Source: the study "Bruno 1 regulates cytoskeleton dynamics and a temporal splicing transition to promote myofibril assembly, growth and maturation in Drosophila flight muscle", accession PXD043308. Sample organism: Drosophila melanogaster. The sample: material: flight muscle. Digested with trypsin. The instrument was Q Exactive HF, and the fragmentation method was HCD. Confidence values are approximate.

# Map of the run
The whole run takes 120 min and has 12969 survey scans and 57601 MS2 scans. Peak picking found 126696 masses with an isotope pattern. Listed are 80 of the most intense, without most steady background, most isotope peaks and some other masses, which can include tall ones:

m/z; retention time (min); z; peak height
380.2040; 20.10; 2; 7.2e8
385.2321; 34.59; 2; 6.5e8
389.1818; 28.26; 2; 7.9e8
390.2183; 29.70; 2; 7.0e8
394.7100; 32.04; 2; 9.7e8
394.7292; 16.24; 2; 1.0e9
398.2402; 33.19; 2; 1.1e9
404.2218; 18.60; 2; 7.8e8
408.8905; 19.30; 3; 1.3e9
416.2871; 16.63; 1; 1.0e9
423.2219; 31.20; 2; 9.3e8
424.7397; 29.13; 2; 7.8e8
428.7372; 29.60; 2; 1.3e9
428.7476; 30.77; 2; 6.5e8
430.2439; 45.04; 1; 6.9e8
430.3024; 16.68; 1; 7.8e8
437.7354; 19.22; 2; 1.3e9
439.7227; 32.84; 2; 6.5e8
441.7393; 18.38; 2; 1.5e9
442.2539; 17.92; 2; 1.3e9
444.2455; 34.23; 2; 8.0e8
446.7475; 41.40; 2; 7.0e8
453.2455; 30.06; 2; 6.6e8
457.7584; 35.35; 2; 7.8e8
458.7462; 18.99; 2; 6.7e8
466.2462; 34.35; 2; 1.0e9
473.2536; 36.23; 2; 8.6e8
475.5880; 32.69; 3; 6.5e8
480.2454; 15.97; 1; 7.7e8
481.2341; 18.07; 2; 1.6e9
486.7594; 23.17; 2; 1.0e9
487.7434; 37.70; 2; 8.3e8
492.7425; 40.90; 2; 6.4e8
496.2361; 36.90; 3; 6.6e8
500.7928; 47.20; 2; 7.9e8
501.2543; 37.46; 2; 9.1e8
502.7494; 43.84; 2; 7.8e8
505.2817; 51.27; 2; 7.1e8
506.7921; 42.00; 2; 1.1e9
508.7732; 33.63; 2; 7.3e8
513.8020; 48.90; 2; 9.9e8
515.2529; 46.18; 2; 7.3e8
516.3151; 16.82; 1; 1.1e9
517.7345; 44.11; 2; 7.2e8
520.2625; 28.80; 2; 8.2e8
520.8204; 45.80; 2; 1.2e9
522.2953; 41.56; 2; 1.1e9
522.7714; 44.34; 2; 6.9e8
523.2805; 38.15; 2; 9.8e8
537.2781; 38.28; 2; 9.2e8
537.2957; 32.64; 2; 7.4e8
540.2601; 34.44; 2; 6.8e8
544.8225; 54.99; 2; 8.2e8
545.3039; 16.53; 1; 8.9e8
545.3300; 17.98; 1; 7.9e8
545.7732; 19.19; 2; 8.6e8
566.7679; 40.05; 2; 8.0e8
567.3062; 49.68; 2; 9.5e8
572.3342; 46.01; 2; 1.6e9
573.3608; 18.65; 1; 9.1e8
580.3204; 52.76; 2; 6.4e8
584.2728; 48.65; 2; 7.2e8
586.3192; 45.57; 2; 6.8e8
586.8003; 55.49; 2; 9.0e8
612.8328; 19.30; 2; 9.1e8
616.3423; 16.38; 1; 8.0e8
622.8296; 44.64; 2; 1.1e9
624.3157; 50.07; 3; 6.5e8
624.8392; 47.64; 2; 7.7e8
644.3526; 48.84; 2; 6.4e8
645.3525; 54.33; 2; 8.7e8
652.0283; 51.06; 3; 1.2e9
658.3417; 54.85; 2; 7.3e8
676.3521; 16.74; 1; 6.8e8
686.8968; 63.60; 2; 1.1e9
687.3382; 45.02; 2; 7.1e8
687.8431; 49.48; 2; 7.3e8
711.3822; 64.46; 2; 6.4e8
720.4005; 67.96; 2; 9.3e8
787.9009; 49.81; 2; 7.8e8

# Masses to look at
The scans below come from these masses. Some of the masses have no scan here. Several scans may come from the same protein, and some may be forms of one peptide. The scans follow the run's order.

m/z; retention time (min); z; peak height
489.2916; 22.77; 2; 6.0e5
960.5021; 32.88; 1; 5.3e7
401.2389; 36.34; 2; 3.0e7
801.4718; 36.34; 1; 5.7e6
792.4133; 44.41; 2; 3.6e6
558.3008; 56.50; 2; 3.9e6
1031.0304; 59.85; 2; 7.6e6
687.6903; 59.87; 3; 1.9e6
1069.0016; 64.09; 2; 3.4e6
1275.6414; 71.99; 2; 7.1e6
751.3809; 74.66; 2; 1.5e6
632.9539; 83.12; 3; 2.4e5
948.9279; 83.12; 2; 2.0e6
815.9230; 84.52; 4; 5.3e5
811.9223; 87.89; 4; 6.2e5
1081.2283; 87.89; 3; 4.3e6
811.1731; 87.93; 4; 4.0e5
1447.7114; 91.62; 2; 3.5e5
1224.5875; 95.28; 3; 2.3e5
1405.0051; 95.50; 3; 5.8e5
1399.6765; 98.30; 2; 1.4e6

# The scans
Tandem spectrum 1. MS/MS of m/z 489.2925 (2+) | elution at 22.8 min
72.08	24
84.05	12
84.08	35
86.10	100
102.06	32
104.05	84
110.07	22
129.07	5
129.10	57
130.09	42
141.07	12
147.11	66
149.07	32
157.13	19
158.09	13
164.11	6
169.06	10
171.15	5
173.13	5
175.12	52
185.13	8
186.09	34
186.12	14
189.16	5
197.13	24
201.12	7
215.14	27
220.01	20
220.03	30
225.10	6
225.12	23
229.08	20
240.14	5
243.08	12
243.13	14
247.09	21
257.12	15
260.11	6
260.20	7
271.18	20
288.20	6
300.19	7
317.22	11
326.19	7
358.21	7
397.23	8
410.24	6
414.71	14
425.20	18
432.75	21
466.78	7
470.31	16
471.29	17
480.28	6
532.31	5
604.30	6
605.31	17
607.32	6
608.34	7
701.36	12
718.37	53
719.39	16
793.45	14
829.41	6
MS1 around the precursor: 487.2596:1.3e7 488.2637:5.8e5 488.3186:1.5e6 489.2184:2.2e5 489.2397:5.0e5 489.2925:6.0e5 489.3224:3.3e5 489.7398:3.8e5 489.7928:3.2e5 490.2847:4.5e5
Candidates, best first: {"LAK[Carbamidomethyl]QYGIK": "highly likely, 90%"}
From: Hulk, isoform K (hlk, Q0E9N2)
Identified fragments:
84.05 → Imm-Q-NH3
84.08 → Imm-K-NH3
86.10 → Imm-L/I
129.10 → y1-H2O
130.09 → y1-NH3
147.11 → y1
157.13 → a2
185.13 → b2
260.20 → y2
300.19 → y3-NH3
317.22 → y3
397.23 → y6²⁺
432.75 → y7²⁺
480.28 → y4
608.34 → y5
701.36 → b6-NH3
793.45 → y6

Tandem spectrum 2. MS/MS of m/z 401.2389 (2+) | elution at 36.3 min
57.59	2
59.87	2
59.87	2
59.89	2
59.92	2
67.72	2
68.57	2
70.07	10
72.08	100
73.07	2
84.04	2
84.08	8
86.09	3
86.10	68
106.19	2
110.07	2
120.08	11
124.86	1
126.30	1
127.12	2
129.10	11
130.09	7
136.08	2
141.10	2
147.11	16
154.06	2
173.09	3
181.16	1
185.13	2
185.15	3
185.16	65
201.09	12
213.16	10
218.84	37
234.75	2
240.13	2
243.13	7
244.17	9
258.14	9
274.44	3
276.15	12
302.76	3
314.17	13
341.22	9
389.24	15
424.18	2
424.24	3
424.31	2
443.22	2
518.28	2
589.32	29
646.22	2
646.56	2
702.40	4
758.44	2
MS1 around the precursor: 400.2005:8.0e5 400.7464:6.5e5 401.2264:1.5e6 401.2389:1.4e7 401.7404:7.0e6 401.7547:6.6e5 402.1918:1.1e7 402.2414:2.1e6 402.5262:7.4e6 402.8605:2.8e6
Candidates, best first: {"VLAELEK": "almost certain, 99%"}
From: Hulk, isoform K (hlk, Q0E9N2)
Identified fragments:
72.08 → Imm-V
84.04 → Imm-E-H2O
84.08 → Imm-K-NH3
86.10 → Imm-L/I
129.10 → y1-H2O
130.09 → y1-NH3
147.11 → y1
173.09 → internal AE-CO
185.13 → internal LA
185.16 → a2
201.09 → internal AE
213.16 → b2
243.13 → internal EL
258.14 → y2-H2O
276.15 → y2
314.17 → internal LAE
389.24 → y3
518.28 → y4
589.32 → y5
702.40 → y6

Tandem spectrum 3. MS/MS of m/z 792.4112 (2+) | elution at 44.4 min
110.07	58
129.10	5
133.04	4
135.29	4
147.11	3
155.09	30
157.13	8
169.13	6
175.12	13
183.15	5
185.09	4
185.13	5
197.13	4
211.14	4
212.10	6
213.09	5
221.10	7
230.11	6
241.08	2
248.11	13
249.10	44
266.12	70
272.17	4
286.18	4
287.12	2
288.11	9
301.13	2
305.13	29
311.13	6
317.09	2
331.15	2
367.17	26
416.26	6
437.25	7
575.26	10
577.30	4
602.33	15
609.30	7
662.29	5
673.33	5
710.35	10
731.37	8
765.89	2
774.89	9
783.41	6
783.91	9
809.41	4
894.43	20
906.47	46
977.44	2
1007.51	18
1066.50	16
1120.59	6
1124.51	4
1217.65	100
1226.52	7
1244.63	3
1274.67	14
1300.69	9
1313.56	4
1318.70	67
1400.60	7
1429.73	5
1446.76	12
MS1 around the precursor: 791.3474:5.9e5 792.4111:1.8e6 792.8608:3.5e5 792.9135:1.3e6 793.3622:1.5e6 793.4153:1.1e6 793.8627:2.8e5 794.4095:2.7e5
Candidates, best first: {"HQTPIIYEGELQR": "almost certain, 99%"}
From: Hulk, isoform K (hlk, Q0E9N2)
Identified fragments:
110.07 → Imm-H
175.12 → y1
183.15 → internal PI-CO
211.14 → internal PI
212.10 → internal QT-H2O
230.11 → internal QT
248.11 → b2-H2O
249.10 → b2-NH3
266.12 → b2
367.17 → b3
416.26 → y3
577.30 → b5
602.33 → y5
731.37 → y6
783.41 → p-H2O²⁺
783.91 → p-H2O²⁺+i
894.43 → y7
1007.51 → y8
1217.65 → y10
1300.69 → y11-H2O
1318.70 → y11
1429.73 → y12-NH3
1446.76 → y12
Likely interfering peptide: ALSSC[Carbamidomethyl]C[Carbamidomethyl]PVTGDVYR (2+, m/z 792.86): b2 185.13, y3 437.25, y5 609.30, y6 710.35, y7 809.41, y8 906.47, y9 1066.50, y10 1226.52, y11 1313.56, y12 1400.60

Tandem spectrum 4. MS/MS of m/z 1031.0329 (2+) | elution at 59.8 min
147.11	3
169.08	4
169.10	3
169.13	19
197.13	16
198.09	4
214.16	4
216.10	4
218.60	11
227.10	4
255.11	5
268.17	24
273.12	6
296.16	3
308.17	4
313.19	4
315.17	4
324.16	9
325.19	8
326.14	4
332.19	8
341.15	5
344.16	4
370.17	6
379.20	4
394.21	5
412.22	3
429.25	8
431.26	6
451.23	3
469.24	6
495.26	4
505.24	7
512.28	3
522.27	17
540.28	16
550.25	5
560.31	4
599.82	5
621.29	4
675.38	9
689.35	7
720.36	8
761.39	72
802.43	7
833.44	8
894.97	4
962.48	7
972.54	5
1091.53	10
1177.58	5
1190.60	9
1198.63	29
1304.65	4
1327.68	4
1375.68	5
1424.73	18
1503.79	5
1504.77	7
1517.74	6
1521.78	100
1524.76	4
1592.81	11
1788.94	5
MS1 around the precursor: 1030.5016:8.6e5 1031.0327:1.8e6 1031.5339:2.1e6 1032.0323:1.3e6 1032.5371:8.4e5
Candidates, best first: {"GSQPVAPPEPEAVIEEVNAK": "almost certain, 99%"}
From: Hulk, isoform K (hlk, Q0E9N2)
Identified fragments:
147.11 → y1
169.10 → internal AP
169.13 → internal PV-CO
197.13 → internal PV
198.09 → internal SQ-H2O
216.10 → internal SQ
227.10 → internal PE
255.11 → b3-H2O
268.17 → internal PVA
273.12 → b3
315.17 → y3-NH3
324.16 → internal PPE
332.19 → y3
370.17 → b4
412.22 → internal SQPV
431.26 → y4
451.23 → b5-H2O
469.24 → b5
512.28 → a6
522.27 → b6-H2O
540.28 → b6
550.25 → internal PPEPE
560.31 → y5
599.82 → y11²⁺
689.35 → y6
761.39 → y14²⁺
802.43 → y7
894.97 → y17²⁺
972.54 → y9
1198.63 → y11
1327.68 → y12
1424.73 → y13
1504.77 → y14-NH3
1521.78 → y14
1592.81 → y15
1788.94 → y17

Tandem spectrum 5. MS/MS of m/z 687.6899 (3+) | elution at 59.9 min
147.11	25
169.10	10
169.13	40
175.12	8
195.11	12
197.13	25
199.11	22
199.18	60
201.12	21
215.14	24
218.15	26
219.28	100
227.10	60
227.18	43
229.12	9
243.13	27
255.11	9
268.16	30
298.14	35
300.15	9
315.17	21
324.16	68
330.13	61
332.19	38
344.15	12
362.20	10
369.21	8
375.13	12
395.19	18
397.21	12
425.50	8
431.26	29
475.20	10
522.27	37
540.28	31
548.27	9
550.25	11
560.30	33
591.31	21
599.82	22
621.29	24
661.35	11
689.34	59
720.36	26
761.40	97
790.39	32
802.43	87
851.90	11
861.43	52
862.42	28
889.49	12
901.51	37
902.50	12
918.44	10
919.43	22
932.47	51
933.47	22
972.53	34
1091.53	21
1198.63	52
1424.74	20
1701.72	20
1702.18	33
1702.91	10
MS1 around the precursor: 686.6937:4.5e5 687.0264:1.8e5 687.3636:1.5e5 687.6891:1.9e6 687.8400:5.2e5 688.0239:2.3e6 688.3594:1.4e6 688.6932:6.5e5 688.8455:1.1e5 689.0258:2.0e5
The same neutral mass as scan 4, in a different charge state and at about the same time. Recurring here: that scan's y5, y6, y7, y9, y11, y11²⁺, y13 and y14²⁺.
Candidates, best first: {"GSQPVAPPEPEAVIEEVNAK": "almost certain, 99%"}
From: Hulk, isoform K (hlk, Q0E9N2)
Identified fragments:
147.11 → y1
201.12 → y2-NH3
218.15 → y2
255.11 → b3-H2O
268.16 → internal PVA
298.14 → internal PEA
300.15 → internal EAV
315.17 → y3-NH3
324.16 → internal PPE
332.19 → y3
395.19 → internal APPE
397.21 → internal PEAV
431.26 → y4
522.27 → b6-H2O
540.28 → b6
550.25 → internal PPEPE
560.30 → y5
591.31 → internal PVAPPE
599.82 → y11²⁺
621.29 → internal PPEPEA
689.34 → y6
761.40 → y14²⁺
802.43 → y7
972.53 → y9
1198.63 → y11
1424.74 → y13

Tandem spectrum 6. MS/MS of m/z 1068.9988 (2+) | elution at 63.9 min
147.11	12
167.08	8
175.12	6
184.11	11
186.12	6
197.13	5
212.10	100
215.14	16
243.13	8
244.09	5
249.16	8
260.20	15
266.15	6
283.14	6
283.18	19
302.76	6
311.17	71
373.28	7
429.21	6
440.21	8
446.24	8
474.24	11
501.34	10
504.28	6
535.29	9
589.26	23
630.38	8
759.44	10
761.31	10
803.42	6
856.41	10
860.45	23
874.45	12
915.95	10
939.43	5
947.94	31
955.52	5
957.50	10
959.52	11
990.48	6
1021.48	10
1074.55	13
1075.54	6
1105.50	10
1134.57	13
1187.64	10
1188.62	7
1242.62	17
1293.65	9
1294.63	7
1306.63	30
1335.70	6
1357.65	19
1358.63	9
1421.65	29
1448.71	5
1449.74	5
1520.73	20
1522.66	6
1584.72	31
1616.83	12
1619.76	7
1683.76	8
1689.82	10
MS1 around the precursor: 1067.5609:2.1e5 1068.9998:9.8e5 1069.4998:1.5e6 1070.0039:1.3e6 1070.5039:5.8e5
Candidates, best first: {"EIPNVYDGDLM[Oxidation]DEEQILK": "highly likely, 90%"}
From: Hulk, isoform K (hlk, Q0E9N2)
Identified fragments:
147.11 → y1
215.14 → a2
243.13 → b2
260.20 → y2
311.17 → internal PNV
373.28 → y3
474.24 → internal PNVY
501.34 → y4
535.29 → b5-H2O
589.26 → internal PNVYD
630.38 → y5
759.44 → y6
874.45 → y7
915.95 → y16-CH4SO²⁺
939.43 → y16-NH3²⁺
947.94 → y16²⁺
1021.48 → y8
1134.57 → y9
1242.62 → y11-CH4SO
1306.63 → y11
1357.65 → y12-CH4SO
1421.65 → y12
1584.72 → y13
1683.76 → y14
Likely interfering peptide: LYGGEPANFLDVGGGATAEAVK (2+, m/z 1068.53): y10 860.45, y11 959.52, y12 1074.55, y17 1616.83, b17 1619.76

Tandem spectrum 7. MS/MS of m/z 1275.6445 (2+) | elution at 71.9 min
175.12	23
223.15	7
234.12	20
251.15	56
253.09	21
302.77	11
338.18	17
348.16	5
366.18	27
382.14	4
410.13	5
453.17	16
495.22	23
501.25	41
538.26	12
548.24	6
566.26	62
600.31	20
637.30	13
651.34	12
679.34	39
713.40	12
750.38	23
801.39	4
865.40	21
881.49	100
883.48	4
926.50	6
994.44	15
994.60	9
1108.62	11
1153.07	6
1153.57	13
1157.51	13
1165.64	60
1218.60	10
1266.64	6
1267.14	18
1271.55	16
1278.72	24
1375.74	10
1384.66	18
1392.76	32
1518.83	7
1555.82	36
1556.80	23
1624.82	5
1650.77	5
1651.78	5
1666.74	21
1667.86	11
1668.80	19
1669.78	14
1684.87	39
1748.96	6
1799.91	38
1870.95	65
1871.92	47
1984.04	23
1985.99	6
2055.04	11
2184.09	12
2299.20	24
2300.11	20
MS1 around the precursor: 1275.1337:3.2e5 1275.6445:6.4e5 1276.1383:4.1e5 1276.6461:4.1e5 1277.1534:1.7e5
Candidates, best first: {"IHDEALADEYNLGNLPALVYYR isolated at M+1": "almost certain, 99%"}
From: Hulk, isoform K (hlk, Q0E9N2)
Identified fragments:
175.12 → y1
223.15 → a2
251.15 → b2
253.09 → internal HD
338.18 → y2
348.16 → b3-H2O
366.18 → b3
382.14 → internal HDE
453.17 → internal HDEA
495.22 → b4
501.25 → y3
538.26 → a5
548.24 → b5-H2O
566.26 → b5
600.31 → y4
651.34 → a6
679.34 → b6
713.40 → y5
750.38 → b7
865.40 → b8
881.49 → y7
994.44 → b9
1108.62 → y9
1157.51 → b10
1165.64 → y10
1218.60 → y21²⁺
1266.64 → p-NH3²⁺
1267.14 → p-NH3²⁺+i
1271.55 → b11
1278.72 → y11
1375.74 → y12-NH3
1392.76 → y12
1555.82 → y13
1650.77 → b15-H2O
1651.78 → b15-NH3
1667.86 → y14-NH3
1668.80 → b15
1684.87 → y14
1799.91 → y15
1870.95 → y16
1984.04 → y17
2055.04 → y18
2184.09 → y19

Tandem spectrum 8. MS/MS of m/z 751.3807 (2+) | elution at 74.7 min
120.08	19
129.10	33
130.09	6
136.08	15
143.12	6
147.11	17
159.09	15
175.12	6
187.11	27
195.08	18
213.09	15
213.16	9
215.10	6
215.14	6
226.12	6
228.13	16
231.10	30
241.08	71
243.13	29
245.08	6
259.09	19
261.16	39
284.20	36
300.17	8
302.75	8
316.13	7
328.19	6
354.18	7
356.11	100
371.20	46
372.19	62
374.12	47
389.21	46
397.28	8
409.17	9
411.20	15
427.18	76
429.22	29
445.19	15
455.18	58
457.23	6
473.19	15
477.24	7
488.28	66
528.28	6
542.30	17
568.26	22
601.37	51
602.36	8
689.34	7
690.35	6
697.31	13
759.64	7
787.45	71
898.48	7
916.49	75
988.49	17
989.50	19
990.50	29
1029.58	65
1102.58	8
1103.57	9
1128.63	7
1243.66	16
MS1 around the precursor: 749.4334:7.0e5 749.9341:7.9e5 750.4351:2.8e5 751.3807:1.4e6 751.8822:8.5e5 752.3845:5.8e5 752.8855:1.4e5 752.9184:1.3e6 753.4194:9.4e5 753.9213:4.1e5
Candidates, best first: {"EEDVLEWLVQNK": "almost certain, 99%"}
From: Hulk, isoform K (hlk, Q0E9N2)
Identified fragments:
129.10 → y1-H2O
130.09 → y1-NH3
147.11 → y1
159.09 → Imm-W
187.11 → internal DV-CO
213.16 → internal VL
215.10 → internal DV
215.14 → internal LE-CO
228.13 → internal VQ
231.10 → a2
241.08 → b2-H2O
243.13 → internal LE
245.08 → internal ED
259.09 → b2
261.16 → y2
300.17 → internal WL
316.13 → internal EW
328.19 → internal DVL
356.11 → b3-H2O
371.20 → y3-H2O
372.19 → y3-NH3
374.12 → b3
389.21 → y3
411.20 → internal LEW-H2O
429.22 → internal LEW
445.19 → a4
455.18 → b4-H2O
457.23 → internal EDVL
473.19 → b4
488.28 → y4
528.28 → internal VLEW
542.30 → internal LEWL
568.26 → b5-H2O
601.37 → y5
697.31 → b6-H2O
787.45 → y6
898.48 → y7-H2O
916.49 → y7
1029.58 → y8
1128.63 → y9
1243.66 → y10

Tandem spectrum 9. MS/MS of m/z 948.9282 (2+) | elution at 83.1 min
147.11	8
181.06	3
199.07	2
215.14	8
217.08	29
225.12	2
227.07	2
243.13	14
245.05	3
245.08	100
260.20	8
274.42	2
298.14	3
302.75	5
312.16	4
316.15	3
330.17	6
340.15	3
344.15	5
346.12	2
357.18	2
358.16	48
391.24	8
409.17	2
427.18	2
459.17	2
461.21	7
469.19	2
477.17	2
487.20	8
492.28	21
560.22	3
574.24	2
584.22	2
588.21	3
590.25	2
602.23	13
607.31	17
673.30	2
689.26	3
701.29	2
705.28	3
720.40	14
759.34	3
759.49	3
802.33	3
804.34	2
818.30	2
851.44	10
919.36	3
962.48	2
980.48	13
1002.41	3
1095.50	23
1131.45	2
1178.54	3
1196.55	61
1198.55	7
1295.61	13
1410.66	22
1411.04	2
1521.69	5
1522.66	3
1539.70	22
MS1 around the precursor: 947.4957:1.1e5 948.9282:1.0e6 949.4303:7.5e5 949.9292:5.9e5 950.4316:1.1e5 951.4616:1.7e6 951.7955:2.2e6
Candidates, best first: {"DEIEDVTDEMLDTMIK": "almost certain, 99%"}
From: Hulk, isoform K (hlk, Q0E9N2)
Identified fragments:
147.11 → y1
215.14 → internal EI-CO
217.08 → a2
225.12 → internal EI-H2O
227.07 → b2-H2O
243.13 → internal EI
245.08 → b2
260.20 → y2
298.14 → internal DVT-H2O
316.15 → internal DVT
330.17 → a3
340.15 → b3-H2O
344.15 → internal EDV
346.12 → internal TDE
358.16 → b3
391.24 → y3
461.21 → internal MLDT
469.19 → b4-H2O
477.17 → internal TDEM
487.20 → b4
492.28 → y4
574.24 → a5
584.22 → b5-H2O
602.23 → b5
607.31 → y5
701.29 → b6
720.40 → y6
802.33 → b7
851.44 → y7
962.48 → y8-H2O
980.48 → y8
1095.50 → y9
1178.54 → y10-H2O
1196.55 → y10
1295.61 → y11
1410.66 → y12
1521.69 → y13-H2O
1522.66 → y13-NH3
1539.70 → y13

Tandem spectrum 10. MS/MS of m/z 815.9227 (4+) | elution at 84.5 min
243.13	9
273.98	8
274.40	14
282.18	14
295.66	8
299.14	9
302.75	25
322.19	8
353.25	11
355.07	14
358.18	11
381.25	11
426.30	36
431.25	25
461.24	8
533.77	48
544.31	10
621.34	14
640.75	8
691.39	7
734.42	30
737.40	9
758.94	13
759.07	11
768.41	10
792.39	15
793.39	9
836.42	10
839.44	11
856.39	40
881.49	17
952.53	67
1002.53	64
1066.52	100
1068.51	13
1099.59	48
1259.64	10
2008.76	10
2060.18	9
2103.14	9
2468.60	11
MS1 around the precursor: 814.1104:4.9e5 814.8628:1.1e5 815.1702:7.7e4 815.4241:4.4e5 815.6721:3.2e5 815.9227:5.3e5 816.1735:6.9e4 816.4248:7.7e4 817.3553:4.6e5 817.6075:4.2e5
Candidates, best first: {"LAHEIGIFAFPALVYYETGVPIM[Oxidation]YDGNLK isolated at M+3": "highly likely, 90%"}
From: a variant or close relative of Hulk, isoform K (hlk, Q0E9N2)
Identified fragments:
243.13 → internal EI
282.18 → internal PAL
322.19 → b3
358.18 → internal PIM[Oxidation]
533.77 → y9²⁺
544.31 → internal PALVY
621.34 → b6
734.42 → b7
792.39 → y7-CH4SO
856.39 → y7
881.49 → b8
952.53 → b9
1002.53 → y9-CH4SO
1066.52 → y9
1099.59 → b10

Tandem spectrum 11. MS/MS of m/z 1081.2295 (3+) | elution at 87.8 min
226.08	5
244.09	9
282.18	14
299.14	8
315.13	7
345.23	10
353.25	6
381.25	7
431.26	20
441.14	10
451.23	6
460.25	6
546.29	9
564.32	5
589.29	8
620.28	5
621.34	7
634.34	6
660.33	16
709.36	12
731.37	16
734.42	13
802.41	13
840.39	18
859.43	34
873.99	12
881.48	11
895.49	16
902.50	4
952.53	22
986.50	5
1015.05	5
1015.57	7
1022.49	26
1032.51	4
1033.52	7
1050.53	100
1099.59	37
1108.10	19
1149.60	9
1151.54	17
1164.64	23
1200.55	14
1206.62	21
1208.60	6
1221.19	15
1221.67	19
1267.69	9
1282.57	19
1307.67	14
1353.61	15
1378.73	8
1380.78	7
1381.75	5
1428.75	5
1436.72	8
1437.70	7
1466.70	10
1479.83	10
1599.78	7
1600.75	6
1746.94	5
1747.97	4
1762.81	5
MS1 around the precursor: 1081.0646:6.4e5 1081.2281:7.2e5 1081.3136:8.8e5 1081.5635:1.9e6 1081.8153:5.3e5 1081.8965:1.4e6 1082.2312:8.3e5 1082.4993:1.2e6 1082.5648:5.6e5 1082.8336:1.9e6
Candidates, best first: {"LAHEIGIFAFPALVYYETGVPIMYDGNLK": "almost certain, 99%"}
From: a variant or close relative of Hulk, isoform K (hlk, Q0E9N2)
Identified fragments:
282.18 → internal PAL
381.25 → internal PALV
431.26 → y4
451.23 → b4
546.29 → y5
564.32 → b5
620.28 → internal PIMYD
621.34 → b6
634.34 → b12²⁺
709.36 → y6
734.42 → b7
840.39 → y7
881.48 → b8
952.53 → b9
1032.51 → y9-H2O
1033.52 → y9-NH3
1050.53 → y9
1099.59 → b10
1149.60 → y10
1206.62 → y11
1267.69 → b12
1307.67 → y12
1380.78 → b13
1436.72 → y13
1479.83 → b14
1599.78 → y14
1762.81 → y15

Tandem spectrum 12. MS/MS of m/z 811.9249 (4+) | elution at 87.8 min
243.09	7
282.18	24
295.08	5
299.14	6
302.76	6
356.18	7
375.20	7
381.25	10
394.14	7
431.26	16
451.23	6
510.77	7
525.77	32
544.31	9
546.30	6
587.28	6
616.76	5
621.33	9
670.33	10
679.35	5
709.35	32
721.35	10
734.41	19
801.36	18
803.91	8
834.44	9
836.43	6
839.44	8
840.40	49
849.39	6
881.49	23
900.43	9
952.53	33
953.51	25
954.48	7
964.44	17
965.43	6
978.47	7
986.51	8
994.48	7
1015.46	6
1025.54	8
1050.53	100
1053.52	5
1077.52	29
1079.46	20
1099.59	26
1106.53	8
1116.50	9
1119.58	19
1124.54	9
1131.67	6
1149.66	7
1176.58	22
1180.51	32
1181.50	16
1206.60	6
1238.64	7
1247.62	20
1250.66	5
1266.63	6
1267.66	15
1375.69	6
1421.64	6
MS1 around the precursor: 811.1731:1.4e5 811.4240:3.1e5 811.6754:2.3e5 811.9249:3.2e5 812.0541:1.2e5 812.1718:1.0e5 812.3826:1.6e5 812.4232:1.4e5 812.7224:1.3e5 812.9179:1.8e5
Candidates, best first: {"LAHEIGIFAFPALVYYETGVPIMYDGNLK isolated at M+3": "highly likely, 90%"}
From: a variant or close relative of Hulk, isoform K (hlk, Q0E9N2)
Identified fragments:
282.18 → internal PAL
381.25 → internal PALV
431.26 → y4
451.23 → b4
525.77 → y9²⁺
544.31 → internal PALVY
546.30 → b5-H2O
621.33 → b6
709.35 → y6
734.41 → b7
840.40 → y7
881.49 → b8
952.53 → b9
1050.53 → y9
1099.59 → b10
1206.60 → y11

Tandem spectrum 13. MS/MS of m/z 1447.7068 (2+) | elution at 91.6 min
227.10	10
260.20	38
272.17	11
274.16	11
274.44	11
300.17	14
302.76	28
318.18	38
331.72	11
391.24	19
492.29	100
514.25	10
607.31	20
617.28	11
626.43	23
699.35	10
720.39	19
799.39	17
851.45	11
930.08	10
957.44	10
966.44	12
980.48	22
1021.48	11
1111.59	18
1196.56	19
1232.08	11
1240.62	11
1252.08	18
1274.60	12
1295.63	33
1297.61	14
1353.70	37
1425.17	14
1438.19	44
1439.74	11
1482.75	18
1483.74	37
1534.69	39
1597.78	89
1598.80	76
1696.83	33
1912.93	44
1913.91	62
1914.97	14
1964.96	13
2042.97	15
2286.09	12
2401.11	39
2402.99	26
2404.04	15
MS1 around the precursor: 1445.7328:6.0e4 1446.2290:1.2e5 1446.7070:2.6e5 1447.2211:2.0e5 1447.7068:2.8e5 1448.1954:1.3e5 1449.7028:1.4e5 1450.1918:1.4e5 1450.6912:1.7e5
Candidates, best first: {"WLLGQLERDEIEDVTDEMLDTMIK isolated at M+2": "almost certain, 99%"}
From: Hulk, isoform K (hlk, Q0E9N2)
Identified fragments:
260.20 → y2
272.17 → a2
300.17 → b2
391.24 → y3
492.29 → y4
607.31 → y5
720.39 → y6
799.39 → b13²⁺
851.45 → y7
980.48 → y8
1021.48 → b17²⁺
1111.59 → b9
1196.56 → y10
1232.08 → y21-NH3²⁺
1240.62 → b10
1295.63 → y11
1353.70 → b11
1438.19 → p-NH3²⁺
1482.75 → b12
1597.78 → b13
1696.83 → b14
1912.93 → b16
2286.09 → b19
2401.11 → b20

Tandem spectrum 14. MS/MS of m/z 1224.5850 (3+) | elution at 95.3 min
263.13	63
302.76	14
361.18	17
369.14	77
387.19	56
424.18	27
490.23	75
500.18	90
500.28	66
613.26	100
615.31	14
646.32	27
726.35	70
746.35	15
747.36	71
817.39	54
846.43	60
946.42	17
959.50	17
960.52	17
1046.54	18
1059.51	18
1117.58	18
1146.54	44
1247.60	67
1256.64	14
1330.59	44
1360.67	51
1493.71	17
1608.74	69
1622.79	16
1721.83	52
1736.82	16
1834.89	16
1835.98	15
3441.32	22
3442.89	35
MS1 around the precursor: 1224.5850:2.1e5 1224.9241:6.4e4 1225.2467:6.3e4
Candidates, best first: {"EKEPIIYDGDLMDEEGVLDFLTSLEAMDLPDR isolated at M+3": "highly likely, 90%"}
From: Hulk, isoform K (hlk, Q0E9N2)
Identified fragments:
387.19 → b3
500.28 → y4
615.31 → y5
746.35 → y6
747.36 → y6+i
817.39 → y7
946.42 → y8
1059.51 → y9
1146.54 → y10
1247.60 → y11
1360.67 → y12
1622.79 → y14
1834.89 → y16

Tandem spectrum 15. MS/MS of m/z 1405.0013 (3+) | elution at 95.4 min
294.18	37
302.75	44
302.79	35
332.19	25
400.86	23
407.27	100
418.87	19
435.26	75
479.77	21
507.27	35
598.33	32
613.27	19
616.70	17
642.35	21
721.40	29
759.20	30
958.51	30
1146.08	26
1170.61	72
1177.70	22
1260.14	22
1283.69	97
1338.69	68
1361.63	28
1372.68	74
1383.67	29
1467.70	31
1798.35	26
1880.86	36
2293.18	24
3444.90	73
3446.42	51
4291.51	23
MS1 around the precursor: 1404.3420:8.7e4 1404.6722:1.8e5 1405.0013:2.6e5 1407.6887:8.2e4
Candidates, best first: {"EPIIYDGDLM[Oxidation]DEEGVLDFLTSLEAMDLPDRIEEVNAK isolated at M+2": "about even, 60%"}
From: Hulk, isoform K (hlk, Q0E9N2), if the peptide is right
Identified fragments:
332.19 → y3
435.26 → b4-H2O
479.77 → y8²⁺
598.33 → b5-H2O
642.35 → y11²⁺
1146.08 → y20²⁺
1170.61 → y10
1260.14 → y22²⁺
1283.69 → y11
1798.35 → y32²⁺

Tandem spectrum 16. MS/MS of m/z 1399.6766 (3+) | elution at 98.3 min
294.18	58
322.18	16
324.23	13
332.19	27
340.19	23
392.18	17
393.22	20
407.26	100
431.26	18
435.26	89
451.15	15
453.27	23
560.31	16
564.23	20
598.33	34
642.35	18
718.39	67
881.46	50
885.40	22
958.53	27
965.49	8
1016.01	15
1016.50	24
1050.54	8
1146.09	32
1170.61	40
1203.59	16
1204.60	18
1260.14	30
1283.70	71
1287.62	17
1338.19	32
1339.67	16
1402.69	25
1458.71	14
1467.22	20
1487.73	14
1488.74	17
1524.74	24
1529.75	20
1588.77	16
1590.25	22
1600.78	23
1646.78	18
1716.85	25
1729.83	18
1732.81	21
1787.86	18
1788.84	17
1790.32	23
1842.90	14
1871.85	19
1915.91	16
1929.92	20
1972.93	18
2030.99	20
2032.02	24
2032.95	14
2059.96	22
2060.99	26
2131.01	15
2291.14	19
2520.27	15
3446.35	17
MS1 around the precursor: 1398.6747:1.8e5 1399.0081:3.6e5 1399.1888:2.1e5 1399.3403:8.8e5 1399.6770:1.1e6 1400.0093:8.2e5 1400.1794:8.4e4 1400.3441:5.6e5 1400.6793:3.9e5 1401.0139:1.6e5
Candidates, best first: {"EPIIYDGDLMDEEGVLDFLTSLEAMDLPDRIEEVNAK isolated at M+2": "almost certain, 99%"}
From: Hulk, isoform K (hlk, Q0E9N2)
Identified fragments:
322.18 → b3-H2O
324.23 → internal PII
332.19 → y3
340.19 → b3
392.18 → internal IYD
431.26 → y4
435.26 → b4-H2O
451.15 → internal YDGD
453.27 → b4
560.31 → y5
598.33 → b5-H2O
642.35 → y11²⁺
885.40 → b8-H2O
958.53 → y8
965.49 → y17²⁺
1016.01 → y18²⁺
1016.50 → b9
1146.09 → y20²⁺
1170.61 → y10
1203.59 → y21²⁺
1260.14 → y22²⁺
1283.70 → y11
1338.19 → y24²⁺
1402.69 → y25²⁺
1458.71 → y26-NH3²⁺
1467.22 → y26²⁺
1524.74 → y27²⁺
1529.75 → y13
1590.25 → y28²⁺
1600.78 → y14
1646.78 → y29²⁺
1729.83 → y15
1732.81 → y31²⁺
1790.32 → y32²⁺
1842.90 → y16
1871.85 → y33²⁺
2030.99 → y18
2291.14 → y20

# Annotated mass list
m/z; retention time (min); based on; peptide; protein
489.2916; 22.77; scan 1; LAK[Carbamidomethyl]QYGIK; hlk
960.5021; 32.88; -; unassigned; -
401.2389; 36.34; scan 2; VLAELEK; hlk
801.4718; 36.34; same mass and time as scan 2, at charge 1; VLAELEK; hlk
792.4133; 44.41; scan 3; HQTPIIYEGELQR; hlk
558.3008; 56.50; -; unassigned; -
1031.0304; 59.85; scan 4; GSQPVAPPEPEAVIEEVNAK; hlk
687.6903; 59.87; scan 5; GSQPVAPPEPEAVIEEVNAK; hlk
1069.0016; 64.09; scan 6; EIPNVYDGDLM[Oxidation]DEEQILK; hlk
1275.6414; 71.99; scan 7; IHDEALADEYNLGNLPALVYYR isolated at M+1; hlk
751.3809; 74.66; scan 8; EEDVLEWLVQNK; hlk
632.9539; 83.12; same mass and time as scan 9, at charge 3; DEIEDVTDEMLDTMIK; hlk
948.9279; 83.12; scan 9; DEIEDVTDEMLDTMIK; hlk
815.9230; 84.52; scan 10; LAHEIGIFAFPALVYYETGVPIM[Oxidation]YDGNLK isolated at M+3; a variant or close relative of hlk
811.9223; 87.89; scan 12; LAHEIGIFAFPALVYYETGVPIMYDGNLK isolated at M+3; a variant or close relative of hlk
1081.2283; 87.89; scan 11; LAHEIGIFAFPALVYYETGVPIMYDGNLK; a variant or close relative of hlk
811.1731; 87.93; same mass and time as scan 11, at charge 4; LAHEIGIFAFPALVYYETGVPIMYDGNLK; a variant or close relative of hlk
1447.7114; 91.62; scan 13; WLLGQLERDEIEDVTDEMLDTMIK isolated at M+2; hlk
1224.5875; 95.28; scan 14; EKEPIIYDGDLMDEEGVLDFLTSLEAMDLPDR isolated at M+3; hlk
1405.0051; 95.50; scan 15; EPIIYDGDLM[Oxidation]DEEGVLDFLTSLEAMDLPDRIEEVNAK isolated at M+2 (uncertain); hlk, if the peptide is right
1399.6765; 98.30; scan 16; EPIIYDGDLMDEEGVLDFLTSLEAMDLPDRIEEVNAK isolated at M+2; hlk

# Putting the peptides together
- Scans 1, 2, 3, 4, 5, 6, 7, 8, 9, 10, 11, 12, 13, 14 and 16: 12 peptides of Hulk, isoform K (hlk, Q0E9N2) or of its close relatives. Scan 15 may belong here too.